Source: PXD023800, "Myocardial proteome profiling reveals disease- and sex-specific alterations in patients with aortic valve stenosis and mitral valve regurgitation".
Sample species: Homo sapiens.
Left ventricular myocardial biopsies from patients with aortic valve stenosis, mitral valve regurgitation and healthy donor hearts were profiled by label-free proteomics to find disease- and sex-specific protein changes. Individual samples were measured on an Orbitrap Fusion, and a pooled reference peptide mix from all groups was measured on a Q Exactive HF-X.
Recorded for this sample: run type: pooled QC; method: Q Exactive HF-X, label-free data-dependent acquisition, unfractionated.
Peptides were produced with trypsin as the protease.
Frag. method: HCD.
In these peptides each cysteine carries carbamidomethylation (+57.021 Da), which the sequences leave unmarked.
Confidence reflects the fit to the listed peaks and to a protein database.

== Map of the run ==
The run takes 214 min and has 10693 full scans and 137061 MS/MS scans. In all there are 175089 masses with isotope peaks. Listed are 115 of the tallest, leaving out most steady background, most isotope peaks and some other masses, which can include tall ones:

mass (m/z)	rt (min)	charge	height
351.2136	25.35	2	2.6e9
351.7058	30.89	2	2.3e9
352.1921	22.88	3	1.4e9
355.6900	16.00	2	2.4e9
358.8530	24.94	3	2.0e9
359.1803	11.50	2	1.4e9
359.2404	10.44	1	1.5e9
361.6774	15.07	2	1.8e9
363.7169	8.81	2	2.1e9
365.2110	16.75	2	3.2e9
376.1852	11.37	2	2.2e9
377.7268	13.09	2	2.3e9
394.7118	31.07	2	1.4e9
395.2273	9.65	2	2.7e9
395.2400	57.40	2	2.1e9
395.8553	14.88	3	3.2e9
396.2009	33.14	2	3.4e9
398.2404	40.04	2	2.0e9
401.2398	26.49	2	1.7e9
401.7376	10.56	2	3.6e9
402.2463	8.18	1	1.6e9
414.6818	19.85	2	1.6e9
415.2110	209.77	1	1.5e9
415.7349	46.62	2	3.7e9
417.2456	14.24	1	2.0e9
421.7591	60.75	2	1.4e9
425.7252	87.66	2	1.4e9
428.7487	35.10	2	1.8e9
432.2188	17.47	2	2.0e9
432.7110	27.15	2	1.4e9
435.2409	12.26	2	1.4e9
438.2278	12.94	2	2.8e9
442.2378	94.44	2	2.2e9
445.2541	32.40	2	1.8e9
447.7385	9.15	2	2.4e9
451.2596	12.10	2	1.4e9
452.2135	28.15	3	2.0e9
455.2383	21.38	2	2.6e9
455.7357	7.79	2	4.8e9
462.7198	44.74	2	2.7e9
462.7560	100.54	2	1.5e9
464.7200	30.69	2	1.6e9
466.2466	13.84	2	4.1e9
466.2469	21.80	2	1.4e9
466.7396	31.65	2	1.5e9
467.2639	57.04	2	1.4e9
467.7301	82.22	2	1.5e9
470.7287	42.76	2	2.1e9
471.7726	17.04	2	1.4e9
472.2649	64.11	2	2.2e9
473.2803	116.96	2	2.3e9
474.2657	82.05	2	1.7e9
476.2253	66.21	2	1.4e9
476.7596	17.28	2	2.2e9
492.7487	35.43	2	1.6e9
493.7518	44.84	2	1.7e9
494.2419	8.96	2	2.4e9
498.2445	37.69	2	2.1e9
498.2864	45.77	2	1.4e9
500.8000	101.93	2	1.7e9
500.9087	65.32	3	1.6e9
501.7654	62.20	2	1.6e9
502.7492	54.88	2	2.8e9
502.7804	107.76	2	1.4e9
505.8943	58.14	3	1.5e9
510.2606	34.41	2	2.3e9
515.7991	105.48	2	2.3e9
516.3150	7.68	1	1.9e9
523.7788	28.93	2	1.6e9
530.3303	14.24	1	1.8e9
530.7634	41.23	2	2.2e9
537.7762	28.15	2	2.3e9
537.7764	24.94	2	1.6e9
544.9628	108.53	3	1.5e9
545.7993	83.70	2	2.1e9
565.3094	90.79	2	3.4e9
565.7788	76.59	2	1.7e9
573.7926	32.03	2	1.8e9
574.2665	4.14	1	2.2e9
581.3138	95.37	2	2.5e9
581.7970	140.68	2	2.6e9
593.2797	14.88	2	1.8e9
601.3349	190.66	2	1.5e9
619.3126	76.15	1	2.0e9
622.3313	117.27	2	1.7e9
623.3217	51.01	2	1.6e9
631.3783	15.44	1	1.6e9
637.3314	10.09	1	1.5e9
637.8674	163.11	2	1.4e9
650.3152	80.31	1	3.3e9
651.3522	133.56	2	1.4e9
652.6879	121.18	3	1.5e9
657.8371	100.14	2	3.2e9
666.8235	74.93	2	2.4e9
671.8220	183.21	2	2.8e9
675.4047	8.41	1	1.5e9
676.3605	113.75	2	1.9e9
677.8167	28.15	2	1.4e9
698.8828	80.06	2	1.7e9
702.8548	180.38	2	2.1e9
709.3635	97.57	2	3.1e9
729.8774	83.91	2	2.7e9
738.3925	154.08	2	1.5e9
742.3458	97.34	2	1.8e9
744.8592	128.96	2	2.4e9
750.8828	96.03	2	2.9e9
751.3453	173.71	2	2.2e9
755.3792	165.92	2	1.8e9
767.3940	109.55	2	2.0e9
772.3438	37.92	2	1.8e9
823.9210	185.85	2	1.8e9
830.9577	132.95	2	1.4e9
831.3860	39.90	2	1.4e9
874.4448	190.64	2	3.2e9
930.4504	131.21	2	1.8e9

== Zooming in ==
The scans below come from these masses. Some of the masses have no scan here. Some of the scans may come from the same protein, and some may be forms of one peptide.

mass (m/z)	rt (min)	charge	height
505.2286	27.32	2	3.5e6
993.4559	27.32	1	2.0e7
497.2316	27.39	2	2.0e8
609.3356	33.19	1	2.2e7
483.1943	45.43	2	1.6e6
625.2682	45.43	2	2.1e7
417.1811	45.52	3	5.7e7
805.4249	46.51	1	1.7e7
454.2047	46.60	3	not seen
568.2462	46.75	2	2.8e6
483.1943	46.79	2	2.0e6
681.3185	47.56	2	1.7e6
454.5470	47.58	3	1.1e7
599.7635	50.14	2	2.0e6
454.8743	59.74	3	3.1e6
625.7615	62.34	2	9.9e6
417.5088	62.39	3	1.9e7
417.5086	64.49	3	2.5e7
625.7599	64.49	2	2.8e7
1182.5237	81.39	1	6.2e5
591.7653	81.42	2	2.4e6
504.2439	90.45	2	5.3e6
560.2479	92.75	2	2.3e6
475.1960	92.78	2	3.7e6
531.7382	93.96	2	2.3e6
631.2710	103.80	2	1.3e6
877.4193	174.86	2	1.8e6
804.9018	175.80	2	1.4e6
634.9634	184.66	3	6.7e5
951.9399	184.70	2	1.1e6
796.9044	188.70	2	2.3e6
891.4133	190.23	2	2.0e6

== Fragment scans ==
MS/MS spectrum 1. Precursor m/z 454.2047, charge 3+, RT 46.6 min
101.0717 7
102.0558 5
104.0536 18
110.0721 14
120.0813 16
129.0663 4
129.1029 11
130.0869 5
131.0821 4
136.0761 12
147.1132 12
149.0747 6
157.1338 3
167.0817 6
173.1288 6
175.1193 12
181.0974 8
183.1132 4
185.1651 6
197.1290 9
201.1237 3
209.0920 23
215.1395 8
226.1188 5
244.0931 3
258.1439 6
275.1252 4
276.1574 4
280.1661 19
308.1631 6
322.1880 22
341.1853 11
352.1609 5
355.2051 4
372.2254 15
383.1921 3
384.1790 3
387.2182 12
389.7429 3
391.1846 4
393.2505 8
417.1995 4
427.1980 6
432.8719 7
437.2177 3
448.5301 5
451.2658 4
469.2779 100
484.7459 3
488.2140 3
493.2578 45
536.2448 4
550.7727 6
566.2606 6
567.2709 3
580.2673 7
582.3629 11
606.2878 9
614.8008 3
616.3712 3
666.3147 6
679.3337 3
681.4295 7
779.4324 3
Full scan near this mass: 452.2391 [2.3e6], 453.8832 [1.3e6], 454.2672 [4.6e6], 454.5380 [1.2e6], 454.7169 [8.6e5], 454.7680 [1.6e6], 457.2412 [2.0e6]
Putative peptide: KN[-17.0265]GLM[+15.9949]DHEDFR
ID confidence: favoured, 70%
Matched peaks:
209.0920,b(2)-17
322.1880,y(2)
104.0536,imm M
120.0813,imm F
110.0721,imm H
175.1193,y(1)
432.8719,p-64^3
566.2606,y(4)
352.1609,y(5)^2
102.0558,imm E
226.1188,b(2)
448.5301,p-17^3
437.2177,y(3)

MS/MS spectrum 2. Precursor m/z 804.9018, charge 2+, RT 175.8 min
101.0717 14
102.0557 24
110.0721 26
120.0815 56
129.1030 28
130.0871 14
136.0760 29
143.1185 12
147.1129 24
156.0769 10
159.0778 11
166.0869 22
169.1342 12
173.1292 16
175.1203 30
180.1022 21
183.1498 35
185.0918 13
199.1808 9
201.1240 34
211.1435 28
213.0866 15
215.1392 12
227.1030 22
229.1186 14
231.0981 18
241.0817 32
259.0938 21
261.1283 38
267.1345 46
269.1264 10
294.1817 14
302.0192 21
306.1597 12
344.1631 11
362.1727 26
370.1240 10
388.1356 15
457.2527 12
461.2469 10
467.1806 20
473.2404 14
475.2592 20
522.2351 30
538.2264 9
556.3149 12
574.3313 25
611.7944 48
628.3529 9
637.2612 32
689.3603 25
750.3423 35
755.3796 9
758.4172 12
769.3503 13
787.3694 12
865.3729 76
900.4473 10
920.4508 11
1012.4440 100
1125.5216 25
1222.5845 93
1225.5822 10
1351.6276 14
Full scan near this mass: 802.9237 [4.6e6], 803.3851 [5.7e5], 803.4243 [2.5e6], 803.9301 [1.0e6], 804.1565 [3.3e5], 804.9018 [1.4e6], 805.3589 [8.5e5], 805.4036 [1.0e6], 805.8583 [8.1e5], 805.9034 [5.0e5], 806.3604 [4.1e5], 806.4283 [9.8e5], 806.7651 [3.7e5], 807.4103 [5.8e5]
Putative peptide: IM[+15.9949]TLVDPNGQGTVTF
ID confidence: secure, 99%
Matched peaks:
120.0815,imm F
267.1345,y(2)
261.1283,b(2)
362.1727,b(3)
1125.5216,b(11)-17
574.3313,b(5)
689.3603,b(6)
166.0869,y(1)
475.2592,b(4)
101.0717,imm Q
556.3149,b(5)-18
457.2527,b(4)-18
920.4508,y(9)
344.1631,b(3)-18
461.2469,int M[+15.9949]TLV
1225.5822,b(12)-18
269.1264,int PNG
900.4473,b(8)

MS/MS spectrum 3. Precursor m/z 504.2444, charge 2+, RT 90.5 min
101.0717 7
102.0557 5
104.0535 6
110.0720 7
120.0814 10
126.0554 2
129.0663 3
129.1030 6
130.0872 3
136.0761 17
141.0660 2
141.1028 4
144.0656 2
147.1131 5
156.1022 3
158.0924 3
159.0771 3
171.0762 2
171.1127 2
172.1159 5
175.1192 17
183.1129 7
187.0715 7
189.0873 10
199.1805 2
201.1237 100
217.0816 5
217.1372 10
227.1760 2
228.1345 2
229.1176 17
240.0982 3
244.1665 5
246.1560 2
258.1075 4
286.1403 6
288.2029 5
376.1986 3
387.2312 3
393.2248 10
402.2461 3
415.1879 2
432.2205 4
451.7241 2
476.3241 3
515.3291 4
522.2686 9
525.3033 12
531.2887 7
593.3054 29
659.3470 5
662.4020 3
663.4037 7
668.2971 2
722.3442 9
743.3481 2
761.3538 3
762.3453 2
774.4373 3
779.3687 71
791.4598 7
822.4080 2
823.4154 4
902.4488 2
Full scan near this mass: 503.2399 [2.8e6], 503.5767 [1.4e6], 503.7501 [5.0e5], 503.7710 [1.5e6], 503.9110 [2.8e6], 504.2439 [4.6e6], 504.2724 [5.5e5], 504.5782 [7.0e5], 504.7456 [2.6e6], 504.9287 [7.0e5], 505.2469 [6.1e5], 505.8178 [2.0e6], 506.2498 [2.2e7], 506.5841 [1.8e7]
Putative peptide: DLGEAEFAR
ID confidence: secure, 99%
Matched peaks:
201.1237,a(2)
779.3687,y(7)
593.3054,y(5)
229.1176,b(2)
175.1192,y(1)
120.0814,imm F
393.2248,y(3)
522.2686,y(4)
722.3442,y(6)
187.0715,int GE
286.1403,b(3)
102.0557,imm E
258.1075,int GEA
159.0771,int GE-28
761.3538,y(7)-18
376.1986,y(3)-17
158.0924,y(1)-17
240.0982,int GEA-18
246.1560,y(2)
415.1879,b(4)
171.1127,int LG

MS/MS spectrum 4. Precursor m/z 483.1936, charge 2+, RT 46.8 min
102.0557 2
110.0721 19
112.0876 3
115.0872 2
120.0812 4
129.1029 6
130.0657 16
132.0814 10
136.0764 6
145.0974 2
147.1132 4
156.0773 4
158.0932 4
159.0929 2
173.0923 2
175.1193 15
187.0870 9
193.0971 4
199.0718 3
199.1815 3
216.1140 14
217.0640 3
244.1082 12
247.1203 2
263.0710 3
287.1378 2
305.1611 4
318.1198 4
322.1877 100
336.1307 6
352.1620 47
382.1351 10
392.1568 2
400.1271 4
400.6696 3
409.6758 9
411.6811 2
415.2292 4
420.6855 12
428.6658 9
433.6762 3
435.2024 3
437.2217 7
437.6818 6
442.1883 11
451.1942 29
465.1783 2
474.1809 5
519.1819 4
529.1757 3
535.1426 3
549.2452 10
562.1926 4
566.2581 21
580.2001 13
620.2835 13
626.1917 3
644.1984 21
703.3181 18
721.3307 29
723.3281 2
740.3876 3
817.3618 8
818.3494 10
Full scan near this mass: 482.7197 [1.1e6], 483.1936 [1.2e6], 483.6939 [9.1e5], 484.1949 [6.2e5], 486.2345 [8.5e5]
Putative peptide: M[+15.9949]DHEDFR
ID confidence: secure, 99%
Matched peaks:
322.1877,y(2)
352.1620,y(5)^2
451.1942,p-64^2
566.2581,y(4)
644.1984,b(5)
110.0721,imm H
703.3181,y(5)
175.1193,y(1)
580.2001,b(5)-64
382.1351,int DHE
818.3494,y(6)
409.6758,y(6)^2
336.1307,b(3)-64
158.0932,y(1)-17
400.1271,b(3)
305.1611,y(2)-17
120.0812,imm F
199.0718,b(2)-64
263.0710,b(2)
529.1757,b(4)
626.1917,b(5)-18
112.0876,imm R-17
400.6696,y(6)-18^2
102.0557,imm E

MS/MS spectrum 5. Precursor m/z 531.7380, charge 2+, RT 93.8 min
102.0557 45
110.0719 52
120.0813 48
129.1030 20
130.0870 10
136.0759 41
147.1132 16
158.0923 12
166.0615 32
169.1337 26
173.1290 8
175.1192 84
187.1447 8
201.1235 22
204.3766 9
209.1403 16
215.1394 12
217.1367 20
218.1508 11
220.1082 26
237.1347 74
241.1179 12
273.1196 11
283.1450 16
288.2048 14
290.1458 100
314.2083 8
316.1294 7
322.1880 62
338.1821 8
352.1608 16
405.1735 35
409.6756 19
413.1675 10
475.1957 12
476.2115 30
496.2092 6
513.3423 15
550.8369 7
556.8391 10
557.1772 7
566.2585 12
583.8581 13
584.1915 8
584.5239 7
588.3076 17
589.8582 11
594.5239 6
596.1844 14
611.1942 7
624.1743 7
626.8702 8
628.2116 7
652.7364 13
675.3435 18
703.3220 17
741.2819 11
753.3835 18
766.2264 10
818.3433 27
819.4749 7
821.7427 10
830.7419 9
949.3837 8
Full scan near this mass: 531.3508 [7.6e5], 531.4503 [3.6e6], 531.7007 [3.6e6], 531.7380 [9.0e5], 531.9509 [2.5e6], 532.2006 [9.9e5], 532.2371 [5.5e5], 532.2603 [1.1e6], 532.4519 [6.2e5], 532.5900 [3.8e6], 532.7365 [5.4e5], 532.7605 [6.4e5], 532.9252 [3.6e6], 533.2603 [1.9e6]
Relative to scan 4, the neutral mass is about 97.09 Da heavier. Recurring here: that scan's y(1), y(2), y(4), y(5), y(5)^2, y(6) and y(6)^2. Moved by the same mass: that scan's b(5) to 741.2819 (b(6) here).
Putative peptide: LMDHEDFR
ID confidence: secure, 99%
Matched peaks:
175.1192,y(1)
322.1880,y(2)
110.0719,imm H
120.0813,imm F
102.0557,imm E
818.3433,y(6)
217.1367,a(2)
409.6756,y(6)^2
703.3220,y(5)
352.1608,y(5)^2
475.1957,y(7)^2
158.0923,y(1)-17
566.2585,y(4)
741.2819,b(6)
949.3837,y(7)

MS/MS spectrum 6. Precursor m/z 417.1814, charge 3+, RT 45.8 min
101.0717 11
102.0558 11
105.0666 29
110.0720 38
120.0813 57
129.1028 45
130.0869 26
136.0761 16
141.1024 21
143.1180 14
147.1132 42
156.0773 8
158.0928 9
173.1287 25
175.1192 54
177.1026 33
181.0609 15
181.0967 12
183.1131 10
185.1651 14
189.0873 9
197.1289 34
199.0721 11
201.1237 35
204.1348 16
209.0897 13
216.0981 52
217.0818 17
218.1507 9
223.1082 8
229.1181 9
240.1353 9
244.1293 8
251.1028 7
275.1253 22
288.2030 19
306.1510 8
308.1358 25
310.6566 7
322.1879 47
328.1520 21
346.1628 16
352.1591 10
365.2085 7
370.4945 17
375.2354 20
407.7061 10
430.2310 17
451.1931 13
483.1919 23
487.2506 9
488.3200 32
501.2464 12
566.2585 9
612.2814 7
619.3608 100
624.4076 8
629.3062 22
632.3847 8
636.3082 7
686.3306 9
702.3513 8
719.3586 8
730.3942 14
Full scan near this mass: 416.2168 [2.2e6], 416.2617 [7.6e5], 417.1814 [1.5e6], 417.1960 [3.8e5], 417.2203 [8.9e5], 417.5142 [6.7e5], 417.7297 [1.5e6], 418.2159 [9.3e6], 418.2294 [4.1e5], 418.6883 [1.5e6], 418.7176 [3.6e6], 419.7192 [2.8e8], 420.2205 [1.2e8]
Against scan 4, the neutral mass is about 284.15 Da heavier. Recurring here: scan 4's y(1), y(2), y(4) and y(5)^2.
Putative peptide: NGLM[+15.9949]DHEDFR
ID confidence: secure, 99%
Matched peaks:
120.0813,imm F
175.1192,y(1)
322.1879,y(2)
110.0720,imm H
483.1919,y(7)^2
451.1931,y(7)-64^2
102.0558,imm E
352.1591,y(5)^2
566.2585,y(4)
158.0928,y(1)-17

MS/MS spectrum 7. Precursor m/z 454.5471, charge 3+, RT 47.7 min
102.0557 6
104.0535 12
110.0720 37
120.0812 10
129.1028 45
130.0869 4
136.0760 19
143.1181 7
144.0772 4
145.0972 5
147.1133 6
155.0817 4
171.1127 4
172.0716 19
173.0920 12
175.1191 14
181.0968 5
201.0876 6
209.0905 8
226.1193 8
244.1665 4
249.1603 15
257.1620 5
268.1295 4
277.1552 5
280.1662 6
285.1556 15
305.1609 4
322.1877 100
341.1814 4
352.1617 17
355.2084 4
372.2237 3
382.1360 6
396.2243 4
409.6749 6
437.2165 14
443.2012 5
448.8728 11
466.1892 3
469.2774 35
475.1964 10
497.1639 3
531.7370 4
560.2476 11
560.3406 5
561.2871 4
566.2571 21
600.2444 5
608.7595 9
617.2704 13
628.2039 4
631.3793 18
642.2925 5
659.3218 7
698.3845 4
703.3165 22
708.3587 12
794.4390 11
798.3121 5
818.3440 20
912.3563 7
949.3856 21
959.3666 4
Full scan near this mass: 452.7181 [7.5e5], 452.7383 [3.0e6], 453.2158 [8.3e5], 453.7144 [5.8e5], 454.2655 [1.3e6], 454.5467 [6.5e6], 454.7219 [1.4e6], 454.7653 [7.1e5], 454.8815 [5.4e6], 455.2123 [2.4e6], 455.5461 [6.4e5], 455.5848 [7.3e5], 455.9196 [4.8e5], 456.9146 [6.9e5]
Compared with scan 5, the neutral mass is about 299.16 Da heavier. Shared peaks include that scan's y(2), y(4), y(5), y(5)^2, y(6), y(6)^2, y(7) and y(7)^2.
Putative peptide: KNGLMDHEDFR
ID confidence: secure, 99%
Matched peaks:
322.1877,y(2)
110.0720,imm H
703.3165,y(5)
949.3856,y(7)
566.2571,y(4)
818.3440,y(6)
172.0716,int NG
352.1617,y(5)^2
285.1556,int NGL
175.1191,y(1)
437.2165,y(3)
617.2704,y(10)^2
104.0535,imm M
560.2476,y(9)^2
448.8728,p-17^3
120.0812,imm F
475.1964,y(7)^2
608.7595,y(10)-17^2
226.1193,b(2)-17
143.1181,int GL-28
659.3218,b(6)
382.1360,int DHE
409.6749,y(6)^2
102.0557,imm E
642.2925,b(6)-17
144.0772,int NG-28
171.1127,int GL
531.7370,y(8)^2
396.2243,b(4)-17
305.1609,y(2)-17
497.1639,int DHED
466.1892,y(7)-18^2

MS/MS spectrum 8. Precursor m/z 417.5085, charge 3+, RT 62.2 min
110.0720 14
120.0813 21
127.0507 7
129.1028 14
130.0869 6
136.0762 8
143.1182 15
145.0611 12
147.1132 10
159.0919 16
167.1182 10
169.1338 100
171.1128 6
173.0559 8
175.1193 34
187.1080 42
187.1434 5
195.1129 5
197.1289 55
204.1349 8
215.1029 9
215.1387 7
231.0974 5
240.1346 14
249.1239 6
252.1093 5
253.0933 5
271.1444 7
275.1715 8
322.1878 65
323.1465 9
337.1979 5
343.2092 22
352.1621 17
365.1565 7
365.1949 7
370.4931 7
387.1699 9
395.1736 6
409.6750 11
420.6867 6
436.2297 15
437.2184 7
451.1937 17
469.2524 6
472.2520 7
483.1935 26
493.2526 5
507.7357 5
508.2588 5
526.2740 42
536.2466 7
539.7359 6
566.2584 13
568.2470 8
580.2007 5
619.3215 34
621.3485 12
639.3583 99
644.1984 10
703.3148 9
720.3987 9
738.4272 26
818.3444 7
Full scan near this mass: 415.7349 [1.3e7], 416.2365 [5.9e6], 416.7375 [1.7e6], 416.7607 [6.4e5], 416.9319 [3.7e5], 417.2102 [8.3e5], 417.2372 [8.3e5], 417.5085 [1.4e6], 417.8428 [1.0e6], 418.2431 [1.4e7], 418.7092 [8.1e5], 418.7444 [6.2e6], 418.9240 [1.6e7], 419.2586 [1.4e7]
Compared with scan 6, the neutral mass is about 0.98 Da heavier. Shared peaks include scan 6's y(1), y(2), y(4), y(5)^2 and y(7)^2.
Putative peptide: N[+0.9840]GLM[+15.9949]DHEDFR
ID confidence: secure, 99%
Matched peaks:
322.1878,y(2)
175.1193,y(1)
483.1935,y(7)^2
120.0813,imm F
451.1937,y(7)-64^2
352.1621,y(5)^2
110.0720,imm H
566.2584,y(4)
145.0611,a(2)
409.6750,y(6)^2
703.3148,y(5)
173.0559,b(2)
568.2470,y(9)^2
818.3444,y(6)
437.2184,y(3)
536.2466,y(9)-64^2
539.7359,y(8)^2
507.7357,y(8)-64^2

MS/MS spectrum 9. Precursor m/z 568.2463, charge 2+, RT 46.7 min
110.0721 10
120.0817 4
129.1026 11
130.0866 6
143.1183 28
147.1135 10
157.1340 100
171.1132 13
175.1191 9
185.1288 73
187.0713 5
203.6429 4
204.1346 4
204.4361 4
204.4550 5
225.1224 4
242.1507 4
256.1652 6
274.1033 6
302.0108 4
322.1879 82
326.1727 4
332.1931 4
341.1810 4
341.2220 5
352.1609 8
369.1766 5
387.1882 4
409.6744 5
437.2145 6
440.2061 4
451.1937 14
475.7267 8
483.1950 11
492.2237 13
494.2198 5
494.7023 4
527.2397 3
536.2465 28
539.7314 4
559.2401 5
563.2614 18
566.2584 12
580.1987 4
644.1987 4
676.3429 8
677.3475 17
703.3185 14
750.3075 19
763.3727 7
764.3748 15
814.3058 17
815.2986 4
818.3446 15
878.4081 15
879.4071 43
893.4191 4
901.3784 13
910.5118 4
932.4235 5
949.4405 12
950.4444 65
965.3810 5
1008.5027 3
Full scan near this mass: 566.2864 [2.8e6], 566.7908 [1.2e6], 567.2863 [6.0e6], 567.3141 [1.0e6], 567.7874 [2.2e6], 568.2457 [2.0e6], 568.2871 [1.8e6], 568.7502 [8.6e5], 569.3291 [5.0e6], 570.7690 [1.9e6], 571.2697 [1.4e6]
Compared with scan 6, this peptide measures about 114.04 Da lighter. Shared peaks include that scan's y(1), y(2), y(4), y(5)^2 and y(7)^2.
Putative peptide: GLM[+15.9949]DHEDFR
ID confidence: secure, 99%
Matched peaks:
322.1879,y(2)
536.2465,p-64^2
143.1183,a(2)
750.3075,b(7)-64
814.3058,b(7)
818.3446,y(6)
703.3185,y(5)
451.1937,y(7)-64^2
171.1132,b(2)
901.3784,y(7)-64
566.2584,y(4)
483.1950,y(7)^2
110.0721,imm H
175.1191,y(1)
352.1609,y(5)^2
437.2145,y(3)
965.3810,y(7)
369.1766,b(4)-64
559.2401,p-18^2
409.6744,y(6)^2
539.7314,y(8)^2
120.0817,imm F

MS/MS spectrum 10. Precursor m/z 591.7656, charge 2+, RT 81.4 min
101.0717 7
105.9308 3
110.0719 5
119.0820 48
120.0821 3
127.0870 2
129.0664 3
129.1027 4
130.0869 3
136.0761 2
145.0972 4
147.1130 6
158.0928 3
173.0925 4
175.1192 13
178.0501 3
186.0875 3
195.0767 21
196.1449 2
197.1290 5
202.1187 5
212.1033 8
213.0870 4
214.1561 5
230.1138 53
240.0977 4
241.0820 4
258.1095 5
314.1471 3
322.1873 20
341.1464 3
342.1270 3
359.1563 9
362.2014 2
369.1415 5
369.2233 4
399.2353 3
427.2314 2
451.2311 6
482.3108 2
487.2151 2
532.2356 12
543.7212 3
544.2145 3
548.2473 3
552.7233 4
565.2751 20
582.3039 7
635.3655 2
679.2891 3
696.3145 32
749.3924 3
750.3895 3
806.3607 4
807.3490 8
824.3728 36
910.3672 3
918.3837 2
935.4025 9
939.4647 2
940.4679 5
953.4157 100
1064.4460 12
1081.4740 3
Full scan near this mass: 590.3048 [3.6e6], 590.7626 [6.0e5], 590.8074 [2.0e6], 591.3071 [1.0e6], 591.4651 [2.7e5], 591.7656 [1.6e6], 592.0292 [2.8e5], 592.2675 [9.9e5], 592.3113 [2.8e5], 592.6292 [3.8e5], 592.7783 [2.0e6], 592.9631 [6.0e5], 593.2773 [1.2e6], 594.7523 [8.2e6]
Putative peptide: TQEQMNEFR
ID confidence: secure, 99%
Matched peaks:
953.4157,y(7)
230.1138,b(2)
824.3728,y(6)
696.3145,y(5)
322.1873,y(2)
565.2751,y(4)
175.1192,y(1)
532.2356,y(8)-18^2
1064.4460,y(8)-17
359.1563,b(3)
935.4025,y(7)-18
807.3490,y(6)-17
212.1033,b(2)-18
101.0717,imm Q
451.2311,y(3)
258.1095,int QE
202.1187,a(2)
806.3607,y(6)-18
213.0870,b(2)-17
240.0977,int QE-18
342.1270,b(3)-17
548.2473,y(4)-17
1081.4740,y(8)
341.1464,b(3)-18
120.0821,imm F
679.2891,y(5)-17
158.0928,y(1)-17
487.2151,b(4)

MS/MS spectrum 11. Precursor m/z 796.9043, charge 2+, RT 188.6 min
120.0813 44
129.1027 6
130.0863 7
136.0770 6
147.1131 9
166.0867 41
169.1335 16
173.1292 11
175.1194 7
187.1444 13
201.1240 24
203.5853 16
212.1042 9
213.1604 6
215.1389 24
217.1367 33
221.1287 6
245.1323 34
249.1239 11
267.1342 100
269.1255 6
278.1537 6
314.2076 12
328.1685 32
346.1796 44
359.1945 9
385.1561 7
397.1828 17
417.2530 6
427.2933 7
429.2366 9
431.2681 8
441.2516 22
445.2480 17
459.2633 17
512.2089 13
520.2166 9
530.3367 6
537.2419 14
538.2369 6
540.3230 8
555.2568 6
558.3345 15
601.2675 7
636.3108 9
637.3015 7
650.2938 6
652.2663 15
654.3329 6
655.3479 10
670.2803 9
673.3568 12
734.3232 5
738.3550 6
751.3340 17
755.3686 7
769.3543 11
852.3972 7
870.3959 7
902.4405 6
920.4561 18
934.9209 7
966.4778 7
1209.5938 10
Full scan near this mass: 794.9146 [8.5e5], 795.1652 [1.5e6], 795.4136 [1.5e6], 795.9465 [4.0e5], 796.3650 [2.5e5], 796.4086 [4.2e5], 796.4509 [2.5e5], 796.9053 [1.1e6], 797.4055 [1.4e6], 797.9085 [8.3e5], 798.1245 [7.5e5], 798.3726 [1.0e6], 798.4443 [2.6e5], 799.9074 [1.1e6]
Against scan 2, the neutral mass is about 15.99 Da lighter. The peaks in common include that scan's y(1), y(2) and y(9). Shifted by that mass: scan 2's b(2) to 245.1323, b(3) to 346.1796, b(4) to 459.2633, b(5) to 558.3345, b(6) to 673.3568.
Putative peptide: IMTLVDPNGQGTVTF
ID confidence: secure, 99%
Matched peaks:
267.1342,y(2)
346.1796,b(3)
120.0813,imm F
166.0867,y(1)
245.1323,b(2)
217.1367,a(2)
328.1685,b(3)-18
215.1389,int TL
201.1240,int TV
441.2516,b(4)-18
920.4561,y(9)
445.2480,int MTLV
397.1828,int PNGQ
459.2633,b(4)
558.3345,b(5)
187.1444,int TL-28
314.2076,int TLV
673.3568,b(6)
249.1239,y(2)-18
173.1292,int TV-28
655.3479,b(6)-18
1209.5938,b(12)-18
429.2366,int TLVD
359.1945,int GTVT
212.1042,int PN
540.3230,b(5)-18
431.2681,a(4)
269.1255,int PNG
555.2568,int PNGQGT
530.3367,a(5)
213.1604,int LV
902.4405,y(9)-18

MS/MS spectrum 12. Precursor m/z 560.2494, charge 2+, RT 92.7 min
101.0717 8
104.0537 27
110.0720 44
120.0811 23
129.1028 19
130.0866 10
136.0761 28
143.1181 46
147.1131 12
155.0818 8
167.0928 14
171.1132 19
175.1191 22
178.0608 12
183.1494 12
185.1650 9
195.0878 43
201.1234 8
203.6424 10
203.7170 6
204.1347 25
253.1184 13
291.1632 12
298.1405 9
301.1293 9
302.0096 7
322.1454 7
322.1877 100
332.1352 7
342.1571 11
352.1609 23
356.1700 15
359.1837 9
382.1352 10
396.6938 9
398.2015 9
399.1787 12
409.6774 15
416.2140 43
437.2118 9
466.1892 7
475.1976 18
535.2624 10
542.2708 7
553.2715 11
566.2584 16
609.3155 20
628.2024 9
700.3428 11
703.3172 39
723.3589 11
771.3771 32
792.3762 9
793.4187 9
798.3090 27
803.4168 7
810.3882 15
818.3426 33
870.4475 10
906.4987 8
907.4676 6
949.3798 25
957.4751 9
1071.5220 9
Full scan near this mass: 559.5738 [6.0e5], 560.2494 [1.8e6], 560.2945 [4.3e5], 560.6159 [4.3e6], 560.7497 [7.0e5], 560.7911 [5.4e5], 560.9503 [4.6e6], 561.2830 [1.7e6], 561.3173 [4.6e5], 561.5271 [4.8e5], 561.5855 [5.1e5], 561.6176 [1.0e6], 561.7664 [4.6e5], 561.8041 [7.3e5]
Relative to scan 9, this peptide measures about 15.99 Da lighter. The peaks in common include scan 9's y(1), y(2), y(3), y(4), y(5), y(5)^2, y(6) and y(6)^2. Moved by the same mass, divided by the ion's charge: that scan's b(7) to 798.3090, y(7) to 949.3798, y(7)^2 to 475.1976.
Putative peptide: GLMDHEDFR
ID confidence: secure, 99%
Matched peaks:
322.1877,y(2)
143.1181,a(2)
110.0720,imm H
703.3172,y(5)
818.3426,y(6)
104.0537,imm M
798.3090,b(7)
949.3798,y(7)
120.0811,imm F
352.1609,y(5)^2
175.1191,y(1)
171.1132,b(2)
475.1976,y(7)^2
566.2584,y(4)
409.6774,y(6)^2
382.1352,int DHE
437.2118,y(3)
466.1892,y(7)-18^2

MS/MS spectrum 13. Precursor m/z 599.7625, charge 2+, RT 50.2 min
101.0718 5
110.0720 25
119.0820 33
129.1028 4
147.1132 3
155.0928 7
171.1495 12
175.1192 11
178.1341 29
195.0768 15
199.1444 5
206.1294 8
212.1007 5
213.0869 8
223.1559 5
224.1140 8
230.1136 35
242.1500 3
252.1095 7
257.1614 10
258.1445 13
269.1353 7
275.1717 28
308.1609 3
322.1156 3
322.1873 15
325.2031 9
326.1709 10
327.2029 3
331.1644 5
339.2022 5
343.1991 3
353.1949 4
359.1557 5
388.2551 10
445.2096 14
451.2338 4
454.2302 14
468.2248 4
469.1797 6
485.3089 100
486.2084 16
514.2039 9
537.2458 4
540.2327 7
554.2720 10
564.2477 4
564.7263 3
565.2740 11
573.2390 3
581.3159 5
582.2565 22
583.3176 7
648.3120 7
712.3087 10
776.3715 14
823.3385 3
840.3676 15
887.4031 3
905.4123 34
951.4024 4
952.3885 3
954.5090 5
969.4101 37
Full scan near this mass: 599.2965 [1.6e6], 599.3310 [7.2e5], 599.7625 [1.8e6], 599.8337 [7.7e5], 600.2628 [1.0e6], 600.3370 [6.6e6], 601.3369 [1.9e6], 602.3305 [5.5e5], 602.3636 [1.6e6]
Compared with scan 10, this peptide measures about 15.99 Da heavier. Recurring here: that scan's b(2), b(3), y(1), y(2), y(3) and y(4). Shifted by that mass: scan 10's y(5) to 712.3087, y(6) to 840.3676, y(7) to 969.4101.
Putative peptide: TQEQM[+15.9949]NEFR
ID confidence: secure, 99%
Matched peaks:
969.4101,y(7)
230.1136,b(2)
905.4123,y(7)-64
840.3676,y(6)
322.1873,y(2)
776.3715,y(6)-64
565.2740,y(4)
175.1192,y(1)
712.3087,y(5)
213.0869,b(2)-17
540.2327,y(8)-18^2
648.3120,y(5)-64
359.1557,b(3)
331.1644,a(3)
212.1007,b(2)-18
101.0718,imm Q
951.4024,y(7)-18
451.2338,y(3)
952.3885,y(7)-17
823.3385,y(6)-17

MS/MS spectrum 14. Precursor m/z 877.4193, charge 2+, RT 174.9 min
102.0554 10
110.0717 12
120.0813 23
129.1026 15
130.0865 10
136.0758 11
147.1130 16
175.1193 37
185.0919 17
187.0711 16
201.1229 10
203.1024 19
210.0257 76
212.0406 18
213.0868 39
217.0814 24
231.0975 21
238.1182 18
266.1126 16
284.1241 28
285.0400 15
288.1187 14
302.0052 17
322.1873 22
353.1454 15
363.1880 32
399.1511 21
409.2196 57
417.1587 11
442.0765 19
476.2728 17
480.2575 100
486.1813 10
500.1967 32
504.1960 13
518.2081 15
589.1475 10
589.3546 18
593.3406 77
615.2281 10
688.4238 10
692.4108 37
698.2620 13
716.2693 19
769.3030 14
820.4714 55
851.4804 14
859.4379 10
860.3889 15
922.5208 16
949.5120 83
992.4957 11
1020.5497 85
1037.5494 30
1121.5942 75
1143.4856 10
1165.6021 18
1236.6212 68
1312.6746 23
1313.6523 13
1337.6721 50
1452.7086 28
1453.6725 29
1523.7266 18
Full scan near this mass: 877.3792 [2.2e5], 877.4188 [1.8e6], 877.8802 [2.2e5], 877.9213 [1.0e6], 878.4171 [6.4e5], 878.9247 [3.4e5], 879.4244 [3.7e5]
Putative peptide: ETADTDTAEQVIASFR
ID confidence: secure, 99%
Matched peaks:
480.2575,y(4)
1020.5497,y(9)
949.5120,y(8)
593.3406,y(5)
1121.5942,y(10)
1236.6212,y(11)
409.2196,y(3)
820.4714,y(7)
1337.6721,y(12)
213.0868,b(2)-18
175.1193,y(1)
692.4108,y(6)
500.1967,b(5)-18
1452.7086,y(13)
284.1241,b(3)-18
217.0814,int DT
120.0813,imm F
322.1873,y(2)
231.0975,b(2)
399.1511,b(4)-18
716.2693,b(7)-18
203.1024,a(2)
1523.7266,y(14)
187.0711,int AD
518.2081,b(5)
288.1187,int TAD
417.1587,b(4)
1143.4856,b(11)-18
615.2281,b(6)-18
102.0554,a(1)

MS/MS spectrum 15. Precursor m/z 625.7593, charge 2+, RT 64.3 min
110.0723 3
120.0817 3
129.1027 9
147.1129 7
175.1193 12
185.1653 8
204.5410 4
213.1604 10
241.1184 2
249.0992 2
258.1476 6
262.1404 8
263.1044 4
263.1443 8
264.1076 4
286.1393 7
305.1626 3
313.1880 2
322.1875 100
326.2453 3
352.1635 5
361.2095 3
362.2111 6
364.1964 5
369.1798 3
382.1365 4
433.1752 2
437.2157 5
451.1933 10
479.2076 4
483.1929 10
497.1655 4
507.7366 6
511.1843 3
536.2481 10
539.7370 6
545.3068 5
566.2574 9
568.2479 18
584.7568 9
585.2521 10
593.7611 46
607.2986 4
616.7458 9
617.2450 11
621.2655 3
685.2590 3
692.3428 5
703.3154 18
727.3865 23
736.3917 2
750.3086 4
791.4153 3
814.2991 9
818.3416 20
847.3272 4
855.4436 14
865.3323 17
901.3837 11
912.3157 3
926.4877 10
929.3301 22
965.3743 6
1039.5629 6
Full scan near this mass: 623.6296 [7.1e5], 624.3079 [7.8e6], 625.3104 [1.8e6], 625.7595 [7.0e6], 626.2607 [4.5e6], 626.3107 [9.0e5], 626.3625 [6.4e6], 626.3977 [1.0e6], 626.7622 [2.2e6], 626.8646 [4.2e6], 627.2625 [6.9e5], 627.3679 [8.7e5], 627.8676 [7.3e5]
The same neutral mass as scan 8, in a different charge state, but 2 min later. The peaks in common include that scan's y(3), y(4), y(5), y(5)^2, y(6), y(7)^2, y(8)^2 and y(9)^2.
Putative peptide: N[+0.9840]GLM[+15.9949]DHEDFR
ID confidence: secure, 99%
Matched peaks:
322.1875,y(2)
593.7611,p-64^2
929.3301,b(8)
818.3416,y(6)
703.3154,y(5)
568.2479,y(9)^2
865.3323,b(8)-64
175.1193,y(1)
617.2450,p-17^2
901.3837,y(7)-64
536.2481,y(9)-64^2
451.1933,y(7)-64^2
483.1929,y(7)^2
566.2574,y(4)
814.2991,b(7)
286.1393,b(3)
507.7366,y(8)-64^2
258.1476,a(3)
965.3743,y(7)
539.7370,y(8)^2
437.2157,y(3)
352.1635,y(5)^2
750.3086,b(7)-64
263.1044,int DF
382.1365,int DHE
497.1655,int DHED
120.0817,imm F
369.1798,b(4)-64
110.0723,imm H
685.2590,b(6)
621.2655,b(6)-64
305.1626,y(2)-17
433.1752,b(4)

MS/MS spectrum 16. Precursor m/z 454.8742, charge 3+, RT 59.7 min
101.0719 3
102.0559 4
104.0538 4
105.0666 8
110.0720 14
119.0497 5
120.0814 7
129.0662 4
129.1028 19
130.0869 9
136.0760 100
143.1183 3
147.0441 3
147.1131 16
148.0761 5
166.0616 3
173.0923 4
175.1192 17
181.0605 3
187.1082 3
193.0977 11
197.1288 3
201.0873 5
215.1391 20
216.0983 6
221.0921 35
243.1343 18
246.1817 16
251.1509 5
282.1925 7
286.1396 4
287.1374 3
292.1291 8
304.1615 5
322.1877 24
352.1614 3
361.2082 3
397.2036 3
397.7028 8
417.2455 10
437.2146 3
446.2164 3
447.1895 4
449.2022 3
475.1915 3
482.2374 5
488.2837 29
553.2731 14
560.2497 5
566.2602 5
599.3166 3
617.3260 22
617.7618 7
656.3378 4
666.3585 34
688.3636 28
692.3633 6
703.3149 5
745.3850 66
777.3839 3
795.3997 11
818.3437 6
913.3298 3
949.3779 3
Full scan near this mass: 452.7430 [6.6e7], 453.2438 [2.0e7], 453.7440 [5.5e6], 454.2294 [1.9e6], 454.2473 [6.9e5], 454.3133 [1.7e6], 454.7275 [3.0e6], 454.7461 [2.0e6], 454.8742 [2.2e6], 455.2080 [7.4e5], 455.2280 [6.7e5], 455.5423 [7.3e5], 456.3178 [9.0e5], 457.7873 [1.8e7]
Relative to scan 7, the neutral mass is about 0.98 Da heavier. Recurring here: that scan's y(3), y(4), y(5), y(5)^2, y(6), y(7), y(7)^2 and y(9)^2. Moved by the same mass, divided by the ion's charge: that scan's y(10)^2 to 617.7618.
Putative peptide: KN[+0.9840]GLMDHEDFR
ID confidence: secure, 99%
Matched peaks:
322.1877,y(2)
175.1192,y(1)
110.0720,imm H
120.0814,imm F
617.7618,y(10)^2
818.3437,y(6)
560.2497,y(9)^2
703.3149,y(5)
566.2602,y(4)
102.0559,imm E
104.0538,imm M
352.1614,y(5)^2
437.2146,y(3)
475.1915,y(7)^2
949.3779,y(7)
449.2022,p-17^3

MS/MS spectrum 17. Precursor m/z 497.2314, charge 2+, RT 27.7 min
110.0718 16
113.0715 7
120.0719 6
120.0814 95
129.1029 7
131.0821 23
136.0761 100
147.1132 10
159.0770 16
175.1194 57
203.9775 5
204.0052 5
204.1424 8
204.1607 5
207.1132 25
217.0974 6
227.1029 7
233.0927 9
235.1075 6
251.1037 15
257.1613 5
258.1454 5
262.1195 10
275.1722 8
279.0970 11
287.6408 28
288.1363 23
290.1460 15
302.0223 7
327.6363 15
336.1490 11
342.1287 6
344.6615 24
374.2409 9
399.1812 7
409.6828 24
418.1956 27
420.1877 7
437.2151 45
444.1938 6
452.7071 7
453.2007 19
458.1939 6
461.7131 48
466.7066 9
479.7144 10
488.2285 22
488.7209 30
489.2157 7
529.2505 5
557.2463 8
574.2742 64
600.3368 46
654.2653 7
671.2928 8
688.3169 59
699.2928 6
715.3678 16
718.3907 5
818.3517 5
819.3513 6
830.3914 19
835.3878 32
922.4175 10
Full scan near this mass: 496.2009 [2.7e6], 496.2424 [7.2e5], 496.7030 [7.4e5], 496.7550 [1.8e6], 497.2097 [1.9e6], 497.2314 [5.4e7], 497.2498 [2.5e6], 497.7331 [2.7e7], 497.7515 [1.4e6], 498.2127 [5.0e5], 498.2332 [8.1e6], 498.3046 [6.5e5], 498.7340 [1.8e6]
Putative peptide: ASFNHFDR
ID confidence: secure, 99%
Matched peaks:
120.0814,imm F
574.2742,y(4)
688.3169,y(5)
175.1194,y(1)
461.7131,y(7)^2
437.2151,y(3)
835.3878,y(6)
488.7209,p-17^2
287.6408,y(4)^2
418.1956,y(6)^2
207.1132,int SF-28
344.6615,y(5)^2
409.6828,y(6)-17^2
131.0821,a(2)
288.1363,b(3)-18
488.2285,p-18^2
453.2007,y(7)-17^2
159.0770,b(2)
110.0718,imm H
290.1460,y(2)
336.1490,y(5)-17^2
262.1195,int FN
922.4175,y(7)
671.2928,y(5)-17
557.2463,b(5)
399.1812,int FNH
452.7071,y(7)-18^2
420.1877,b(4)
217.0974,int SF-18
235.1075,int SF
819.3513,b(7)
818.3517,y(6)-17
529.2505,a(5)

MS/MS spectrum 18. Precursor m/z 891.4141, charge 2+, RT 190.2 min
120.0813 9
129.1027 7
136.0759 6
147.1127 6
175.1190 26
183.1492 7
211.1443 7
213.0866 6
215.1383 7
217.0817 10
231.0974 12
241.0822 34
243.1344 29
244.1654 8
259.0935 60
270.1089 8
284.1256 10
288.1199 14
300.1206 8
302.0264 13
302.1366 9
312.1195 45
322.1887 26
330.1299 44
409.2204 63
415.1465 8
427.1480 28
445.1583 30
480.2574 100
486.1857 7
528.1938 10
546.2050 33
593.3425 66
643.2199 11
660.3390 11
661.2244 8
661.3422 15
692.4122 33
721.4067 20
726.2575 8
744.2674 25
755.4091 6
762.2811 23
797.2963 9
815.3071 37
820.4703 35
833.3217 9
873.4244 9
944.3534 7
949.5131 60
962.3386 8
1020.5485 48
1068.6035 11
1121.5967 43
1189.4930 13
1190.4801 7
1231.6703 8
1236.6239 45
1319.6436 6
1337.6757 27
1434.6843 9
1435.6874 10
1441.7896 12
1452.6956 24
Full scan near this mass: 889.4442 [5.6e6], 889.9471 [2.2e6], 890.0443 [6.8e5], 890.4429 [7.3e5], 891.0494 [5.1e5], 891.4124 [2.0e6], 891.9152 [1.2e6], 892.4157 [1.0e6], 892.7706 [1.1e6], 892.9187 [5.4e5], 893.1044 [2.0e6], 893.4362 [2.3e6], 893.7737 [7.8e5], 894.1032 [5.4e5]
Relative to scan 14, the neutral mass is about 27.99 Da heavier. Shared peaks include scan 14's y(6), y(7), y(8), y(9), y(10), y(11), y(12) and y(13). Moved by the same mass: scan 14's b(2) to 259.0935, b(4) to 445.1583, b(5) to 546.2050.
Putative peptide: [+27.9949]-ETADTDTAEQVIASFR
ID confidence: favoured, 80%
Next best: ET[+27.9949]ADTDTAEQVIASFR, outside chance, 5%
Matched peaks under the best match:
480.2574,y(4)
593.3425,y(5)
409.2204,y(3)
949.5131,y(8)
259.0935,b(2)
1020.5485,y(9)
312.1195,b(3)-18
1236.6239,y(11)
330.1299,b(3)
1121.5967,y(10)
815.3071,b(8)-18
820.4703,y(7)
241.0822,b(2)-18
546.2050,b(5)
692.4122,y(6)
445.1583,b(4)
427.1480,b(4)-18
1337.6757,y(12)
175.1190,y(1)
322.1887,y(2)
744.2674,b(7)-18
1452.6956,y(13)
762.2811,b(7)
288.1199,int TAD
1189.4930,b(11)
231.0974,a(2)
643.2199,b(6)-18
660.3390,y(12)-18^2
217.0817,int DT
528.1938,b(5)-18
1435.6874,y(13)-17
120.0813,imm F
1434.6843,y(13)-18
833.3217,b(8)
302.1366,a(3)
270.1089,int TAD-18
944.3534,b(9)-18

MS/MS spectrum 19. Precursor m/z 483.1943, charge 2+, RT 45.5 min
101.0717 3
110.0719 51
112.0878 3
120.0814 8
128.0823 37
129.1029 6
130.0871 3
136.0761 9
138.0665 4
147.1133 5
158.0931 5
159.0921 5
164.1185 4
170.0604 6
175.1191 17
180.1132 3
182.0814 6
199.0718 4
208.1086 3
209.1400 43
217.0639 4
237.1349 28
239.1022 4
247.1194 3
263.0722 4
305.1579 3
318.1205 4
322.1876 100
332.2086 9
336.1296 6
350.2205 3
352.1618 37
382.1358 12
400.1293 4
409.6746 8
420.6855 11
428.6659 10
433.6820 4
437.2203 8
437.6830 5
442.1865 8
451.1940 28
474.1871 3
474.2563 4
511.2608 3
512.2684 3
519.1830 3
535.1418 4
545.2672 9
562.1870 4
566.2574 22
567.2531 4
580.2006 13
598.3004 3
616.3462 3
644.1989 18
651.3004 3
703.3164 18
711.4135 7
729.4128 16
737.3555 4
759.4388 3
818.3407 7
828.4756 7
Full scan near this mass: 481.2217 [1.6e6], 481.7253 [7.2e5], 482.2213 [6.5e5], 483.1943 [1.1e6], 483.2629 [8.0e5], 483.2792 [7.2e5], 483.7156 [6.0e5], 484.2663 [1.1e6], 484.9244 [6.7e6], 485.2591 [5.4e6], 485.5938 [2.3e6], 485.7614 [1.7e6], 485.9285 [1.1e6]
The same precursor as scan 4. Recurring here: that scan's b(5), y(1), y(2), y(4), y(5), y(5)^2, y(6) and y(6)^2.
Putative peptide: M[+15.9949]DHEDFR
ID confidence: secure, 99%
Matched peaks:
322.1876,y(2)
110.0719,imm H
352.1618,y(5)^2
451.1940,p-64^2
566.2574,y(4)
644.1989,b(5)
703.3164,y(5)
175.1191,y(1)
580.2006,b(5)-64
382.1358,int DHE
409.6746,y(6)^2
120.0814,imm F
818.3407,y(6)
336.1296,b(3)-64
158.0931,y(1)-17
400.1293,b(3)
199.0718,b(2)-64
263.0722,b(2)
305.1579,y(2)-17
474.1871,p-18^2
112.0878,imm R-17

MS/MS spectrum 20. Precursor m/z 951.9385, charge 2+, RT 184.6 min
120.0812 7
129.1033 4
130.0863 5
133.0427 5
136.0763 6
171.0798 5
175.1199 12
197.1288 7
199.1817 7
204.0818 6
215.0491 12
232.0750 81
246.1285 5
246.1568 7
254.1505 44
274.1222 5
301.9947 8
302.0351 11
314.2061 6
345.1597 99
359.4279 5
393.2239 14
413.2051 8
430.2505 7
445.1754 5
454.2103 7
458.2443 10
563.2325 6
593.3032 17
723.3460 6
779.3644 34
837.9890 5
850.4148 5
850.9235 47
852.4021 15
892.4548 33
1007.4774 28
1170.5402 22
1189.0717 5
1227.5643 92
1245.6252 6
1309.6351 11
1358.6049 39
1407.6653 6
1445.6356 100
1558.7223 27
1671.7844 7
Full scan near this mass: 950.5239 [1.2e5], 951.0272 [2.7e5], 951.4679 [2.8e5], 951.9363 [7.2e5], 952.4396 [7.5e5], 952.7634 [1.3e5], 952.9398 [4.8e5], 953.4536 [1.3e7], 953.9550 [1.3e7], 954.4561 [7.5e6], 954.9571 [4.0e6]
Compared with scan 3, this peptide measures about 895.39 Da heavier. Shared peaks include that scan's y(1), y(2), y(3), y(5) and y(7).
Putative peptide: ACLISMGYDLGEAEFAR
ID confidence: secure, 99%
Matched peaks:
1445.6356,y(13)
345.1597,b(3)
1227.5643,y(11)
232.0750,b(2)
1358.6049,y(12)
779.3644,y(7)
892.4548,y(8)
1007.4774,y(9)
1558.7223,y(14)
1170.5402,y(10)
593.3032,y(5)
393.2239,y(3)
175.1199,y(1)
458.2443,b(4)
246.1568,y(2)
430.2505,a(4)
120.0812,imm F
204.0818,a(2)
314.2061,int LIS
136.0763,imm Y
246.1285,int CL-28
274.1222,int CL
133.0427,imm C(cam)

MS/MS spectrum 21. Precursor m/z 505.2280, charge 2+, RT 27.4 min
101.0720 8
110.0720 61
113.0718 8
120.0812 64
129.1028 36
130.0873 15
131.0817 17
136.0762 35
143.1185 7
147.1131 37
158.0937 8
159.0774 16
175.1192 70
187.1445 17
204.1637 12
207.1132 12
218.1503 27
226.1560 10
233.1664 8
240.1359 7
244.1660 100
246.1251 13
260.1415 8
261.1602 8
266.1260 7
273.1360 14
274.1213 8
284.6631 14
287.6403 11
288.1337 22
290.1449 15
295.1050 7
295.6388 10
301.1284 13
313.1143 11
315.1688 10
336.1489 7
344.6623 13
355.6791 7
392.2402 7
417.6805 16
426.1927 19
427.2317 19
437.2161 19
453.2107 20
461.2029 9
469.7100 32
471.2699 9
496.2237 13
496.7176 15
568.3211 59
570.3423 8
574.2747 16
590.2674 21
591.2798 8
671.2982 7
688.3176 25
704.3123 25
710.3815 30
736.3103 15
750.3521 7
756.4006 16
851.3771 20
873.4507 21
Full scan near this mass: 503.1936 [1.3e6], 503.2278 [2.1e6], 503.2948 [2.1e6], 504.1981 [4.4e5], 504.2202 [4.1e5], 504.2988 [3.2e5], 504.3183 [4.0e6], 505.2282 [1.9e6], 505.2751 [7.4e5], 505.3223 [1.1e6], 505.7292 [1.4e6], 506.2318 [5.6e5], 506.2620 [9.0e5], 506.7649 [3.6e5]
Relative to scan 17, the neutral mass is about 15.99 Da heavier. Recurring here: that scan's b(2), y(1), y(2) and y(3). Moved by the same mass, divided by the ion's charge: that scan's y(4) to 590.2674, y(4)^2 to 295.6388, y(5) to 704.3123, y(6) to 851.3771, y(6)^2 to 426.1927.
Putative peptide: ASFNH[+15.9949]FDR
ID confidence: uncertain, 55%
Matched peaks:
175.1192,y(1)
120.0812,imm F
110.0720,imm H
469.7100,y(7)^2
704.3123,y(5)
288.1337,b(3)-18
590.2674,y(4)
851.3771,y(6)
426.1927,y(6)^2
437.2161,y(3)
131.0817,a(2)
417.6805,y(6)-17^2
159.0774,b(2)
290.1449,y(2)
496.7176,p-17^2
496.2237,p-18^2
295.6388,y(4)^2
461.2029,y(7)-17^2
158.0937,y(1)-17

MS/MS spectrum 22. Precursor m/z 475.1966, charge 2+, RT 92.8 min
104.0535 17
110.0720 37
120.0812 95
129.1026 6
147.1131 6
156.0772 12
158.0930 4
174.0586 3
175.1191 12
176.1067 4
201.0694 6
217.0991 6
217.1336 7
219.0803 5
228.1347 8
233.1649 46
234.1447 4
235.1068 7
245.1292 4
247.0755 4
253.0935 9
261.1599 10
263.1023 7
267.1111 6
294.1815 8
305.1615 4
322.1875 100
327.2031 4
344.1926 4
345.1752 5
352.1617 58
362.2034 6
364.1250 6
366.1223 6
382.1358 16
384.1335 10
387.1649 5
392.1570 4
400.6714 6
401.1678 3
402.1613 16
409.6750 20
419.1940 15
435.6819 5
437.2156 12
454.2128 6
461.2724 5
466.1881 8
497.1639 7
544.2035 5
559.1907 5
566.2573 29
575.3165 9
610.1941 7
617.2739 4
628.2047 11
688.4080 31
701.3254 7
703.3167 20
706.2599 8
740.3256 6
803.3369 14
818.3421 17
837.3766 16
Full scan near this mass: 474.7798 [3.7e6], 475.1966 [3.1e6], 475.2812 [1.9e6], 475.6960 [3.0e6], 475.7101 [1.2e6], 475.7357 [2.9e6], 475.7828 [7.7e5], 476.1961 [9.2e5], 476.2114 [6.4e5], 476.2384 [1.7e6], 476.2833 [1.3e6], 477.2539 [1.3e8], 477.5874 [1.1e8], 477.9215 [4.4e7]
Against scan 4, this peptide measures about 15.99 Da lighter. The peaks in common include scan 4's y(1), y(2), y(4), y(5), y(5)^2, y(6) and y(6)^2. Shifted by that mass: that scan's b(2) to 247.0755, b(3) to 384.1335, b(5) to 628.2047.
Putative peptide: MDHEDFR
ID confidence: secure, 99%
Matched peaks:
322.1875,y(2)
120.0812,imm F
352.1617,y(5)^2
110.0720,imm H
566.2573,y(4)
703.3167,y(5)
409.6750,y(6)^2
104.0535,imm M
818.3421,y(6)
382.1358,int DHE
175.1191,y(1)
437.2156,y(3)
628.2047,b(5)
384.1335,b(3)
253.0935,int DH
466.1881,p-18^2
497.1639,int DHED
235.1068,int DF-28
610.1941,b(5)-18
263.1023,int DF
364.1250,int DHE-18
366.1223,b(3)-18
267.1111,int HE
400.6714,y(6)-18^2
219.0803,a(2)
158.0930,y(1)-17
305.1615,y(2)-17
247.0755,b(2)

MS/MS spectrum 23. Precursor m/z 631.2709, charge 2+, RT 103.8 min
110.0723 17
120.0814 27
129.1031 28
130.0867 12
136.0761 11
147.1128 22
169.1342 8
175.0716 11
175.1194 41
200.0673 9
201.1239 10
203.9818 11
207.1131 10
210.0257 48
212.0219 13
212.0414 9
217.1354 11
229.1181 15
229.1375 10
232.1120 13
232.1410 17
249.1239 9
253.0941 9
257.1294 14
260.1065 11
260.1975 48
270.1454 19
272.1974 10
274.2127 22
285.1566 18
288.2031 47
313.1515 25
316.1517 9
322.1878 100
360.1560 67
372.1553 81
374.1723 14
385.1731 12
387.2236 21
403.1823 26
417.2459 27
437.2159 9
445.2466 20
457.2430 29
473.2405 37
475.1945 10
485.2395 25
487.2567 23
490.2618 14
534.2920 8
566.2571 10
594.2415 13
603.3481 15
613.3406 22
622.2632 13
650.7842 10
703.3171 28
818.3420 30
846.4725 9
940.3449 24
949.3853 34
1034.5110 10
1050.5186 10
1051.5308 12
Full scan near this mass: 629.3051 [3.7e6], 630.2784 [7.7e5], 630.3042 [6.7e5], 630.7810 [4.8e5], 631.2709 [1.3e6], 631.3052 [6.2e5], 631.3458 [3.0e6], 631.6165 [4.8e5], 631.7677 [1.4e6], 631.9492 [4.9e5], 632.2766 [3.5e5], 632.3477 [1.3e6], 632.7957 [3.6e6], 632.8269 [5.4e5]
Against scan 6, this peptide measures about 12.00 Da heavier. Recurring here: scan 6's y(1), y(2) and y(4).
Putative peptide: [+27.9949]-NGLMDHEDFR
ID confidence: probable, 85%
Matched peaks:
322.1878,y(2)
175.1194,y(1)
949.3853,y(7)
818.3420,y(6)
703.3171,y(5)
120.0814,imm F
313.1515,b(3)
940.3449,b(8)
285.1566,a(3)
110.0723,imm H
622.2632,p-18^2
566.2571,y(4)
475.1945,y(7)^2
437.2159,y(3)
200.0673,b(2)

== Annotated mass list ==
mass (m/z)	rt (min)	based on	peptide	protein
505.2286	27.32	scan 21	ASFNH[+15.9949]FDR (uncertain)	ACTN2 (or a close relative), if the peptide is right
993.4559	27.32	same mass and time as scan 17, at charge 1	ASFNHFDR	ACTN2 (or a close relative)
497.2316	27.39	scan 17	ASFNHFDR	ACTN2 (or a close relative)
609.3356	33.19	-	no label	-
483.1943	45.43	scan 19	M[+15.9949]DHEDFR	ACTN2
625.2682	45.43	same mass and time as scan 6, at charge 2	NGLM[+15.9949]DHEDFR	ACTN2
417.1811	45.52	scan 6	NGLM[+15.9949]DHEDFR	ACTN2
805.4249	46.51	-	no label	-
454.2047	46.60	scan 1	KN[-17.0265]GLM[+15.9949]DHEDFR (uncertain)	ACTN2, if the peptide is right
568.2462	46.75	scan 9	GLM[+15.9949]DHEDFR	ACTN2
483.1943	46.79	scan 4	M[+15.9949]DHEDFR	ACTN2
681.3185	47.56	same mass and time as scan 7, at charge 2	KNGLMDHEDFR	ACTN2
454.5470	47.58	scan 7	KNGLMDHEDFR	ACTN2
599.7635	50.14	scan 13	TQEQM[+15.9949]NEFR	ACTN2
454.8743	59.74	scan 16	KN[+0.9840]GLMDHEDFR	ACTN2
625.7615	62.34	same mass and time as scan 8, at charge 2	N[+0.9840]GLM[+15.9949]DHEDFR	ACTN2
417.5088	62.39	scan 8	N[+0.9840]GLM[+15.9949]DHEDFR	ACTN2
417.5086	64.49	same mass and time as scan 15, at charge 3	N[+0.9840]GLM[+15.9949]DHEDFR	ACTN2
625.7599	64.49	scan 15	N[+0.9840]GLM[+15.9949]DHEDFR	ACTN2
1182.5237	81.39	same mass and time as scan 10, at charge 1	TQEQMNEFR	ACTN2
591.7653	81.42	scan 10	TQEQMNEFR	ACTN2
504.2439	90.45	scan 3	DLGEAEFAR	ACTN2
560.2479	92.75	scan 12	GLMDHEDFR	ACTN2
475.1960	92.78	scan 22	MDHEDFR	ACTN2
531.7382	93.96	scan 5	LMDHEDFR	ACTN2
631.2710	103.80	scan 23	[+27.9949]-NGLMDHEDFR	ACTN2
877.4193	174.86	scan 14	ETADTDTAEQVIASFR	ACTN2
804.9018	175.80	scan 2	IM[+15.9949]TLVDPNGQGTVTF	ACTN2
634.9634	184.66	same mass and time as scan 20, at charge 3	ACLISMGYDLGEAEFAR	ACTN2
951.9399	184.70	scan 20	ACLISMGYDLGEAEFAR	ACTN2
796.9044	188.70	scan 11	IMTLVDPNGQGTVTF	ACTN2
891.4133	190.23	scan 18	[+27.9949]-ETADTDTAEQVIASFR (site uncertain)	ACTN2

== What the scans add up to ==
- Scans 2, 3, 4, 5, 6, 7, 8, 9, 10, 11, 12, 13, 14, 15, 16, 17, 18, 19, 20, 22 and 23: 11 peptides of Alpha-actinin-2 (ACTN2, P35609). These scans cover residues 751-767, 769-811 and 821-836 of its 894 residues. 1 of the peptides could also come from a close relative. Scans 1 and 21 may belong here too.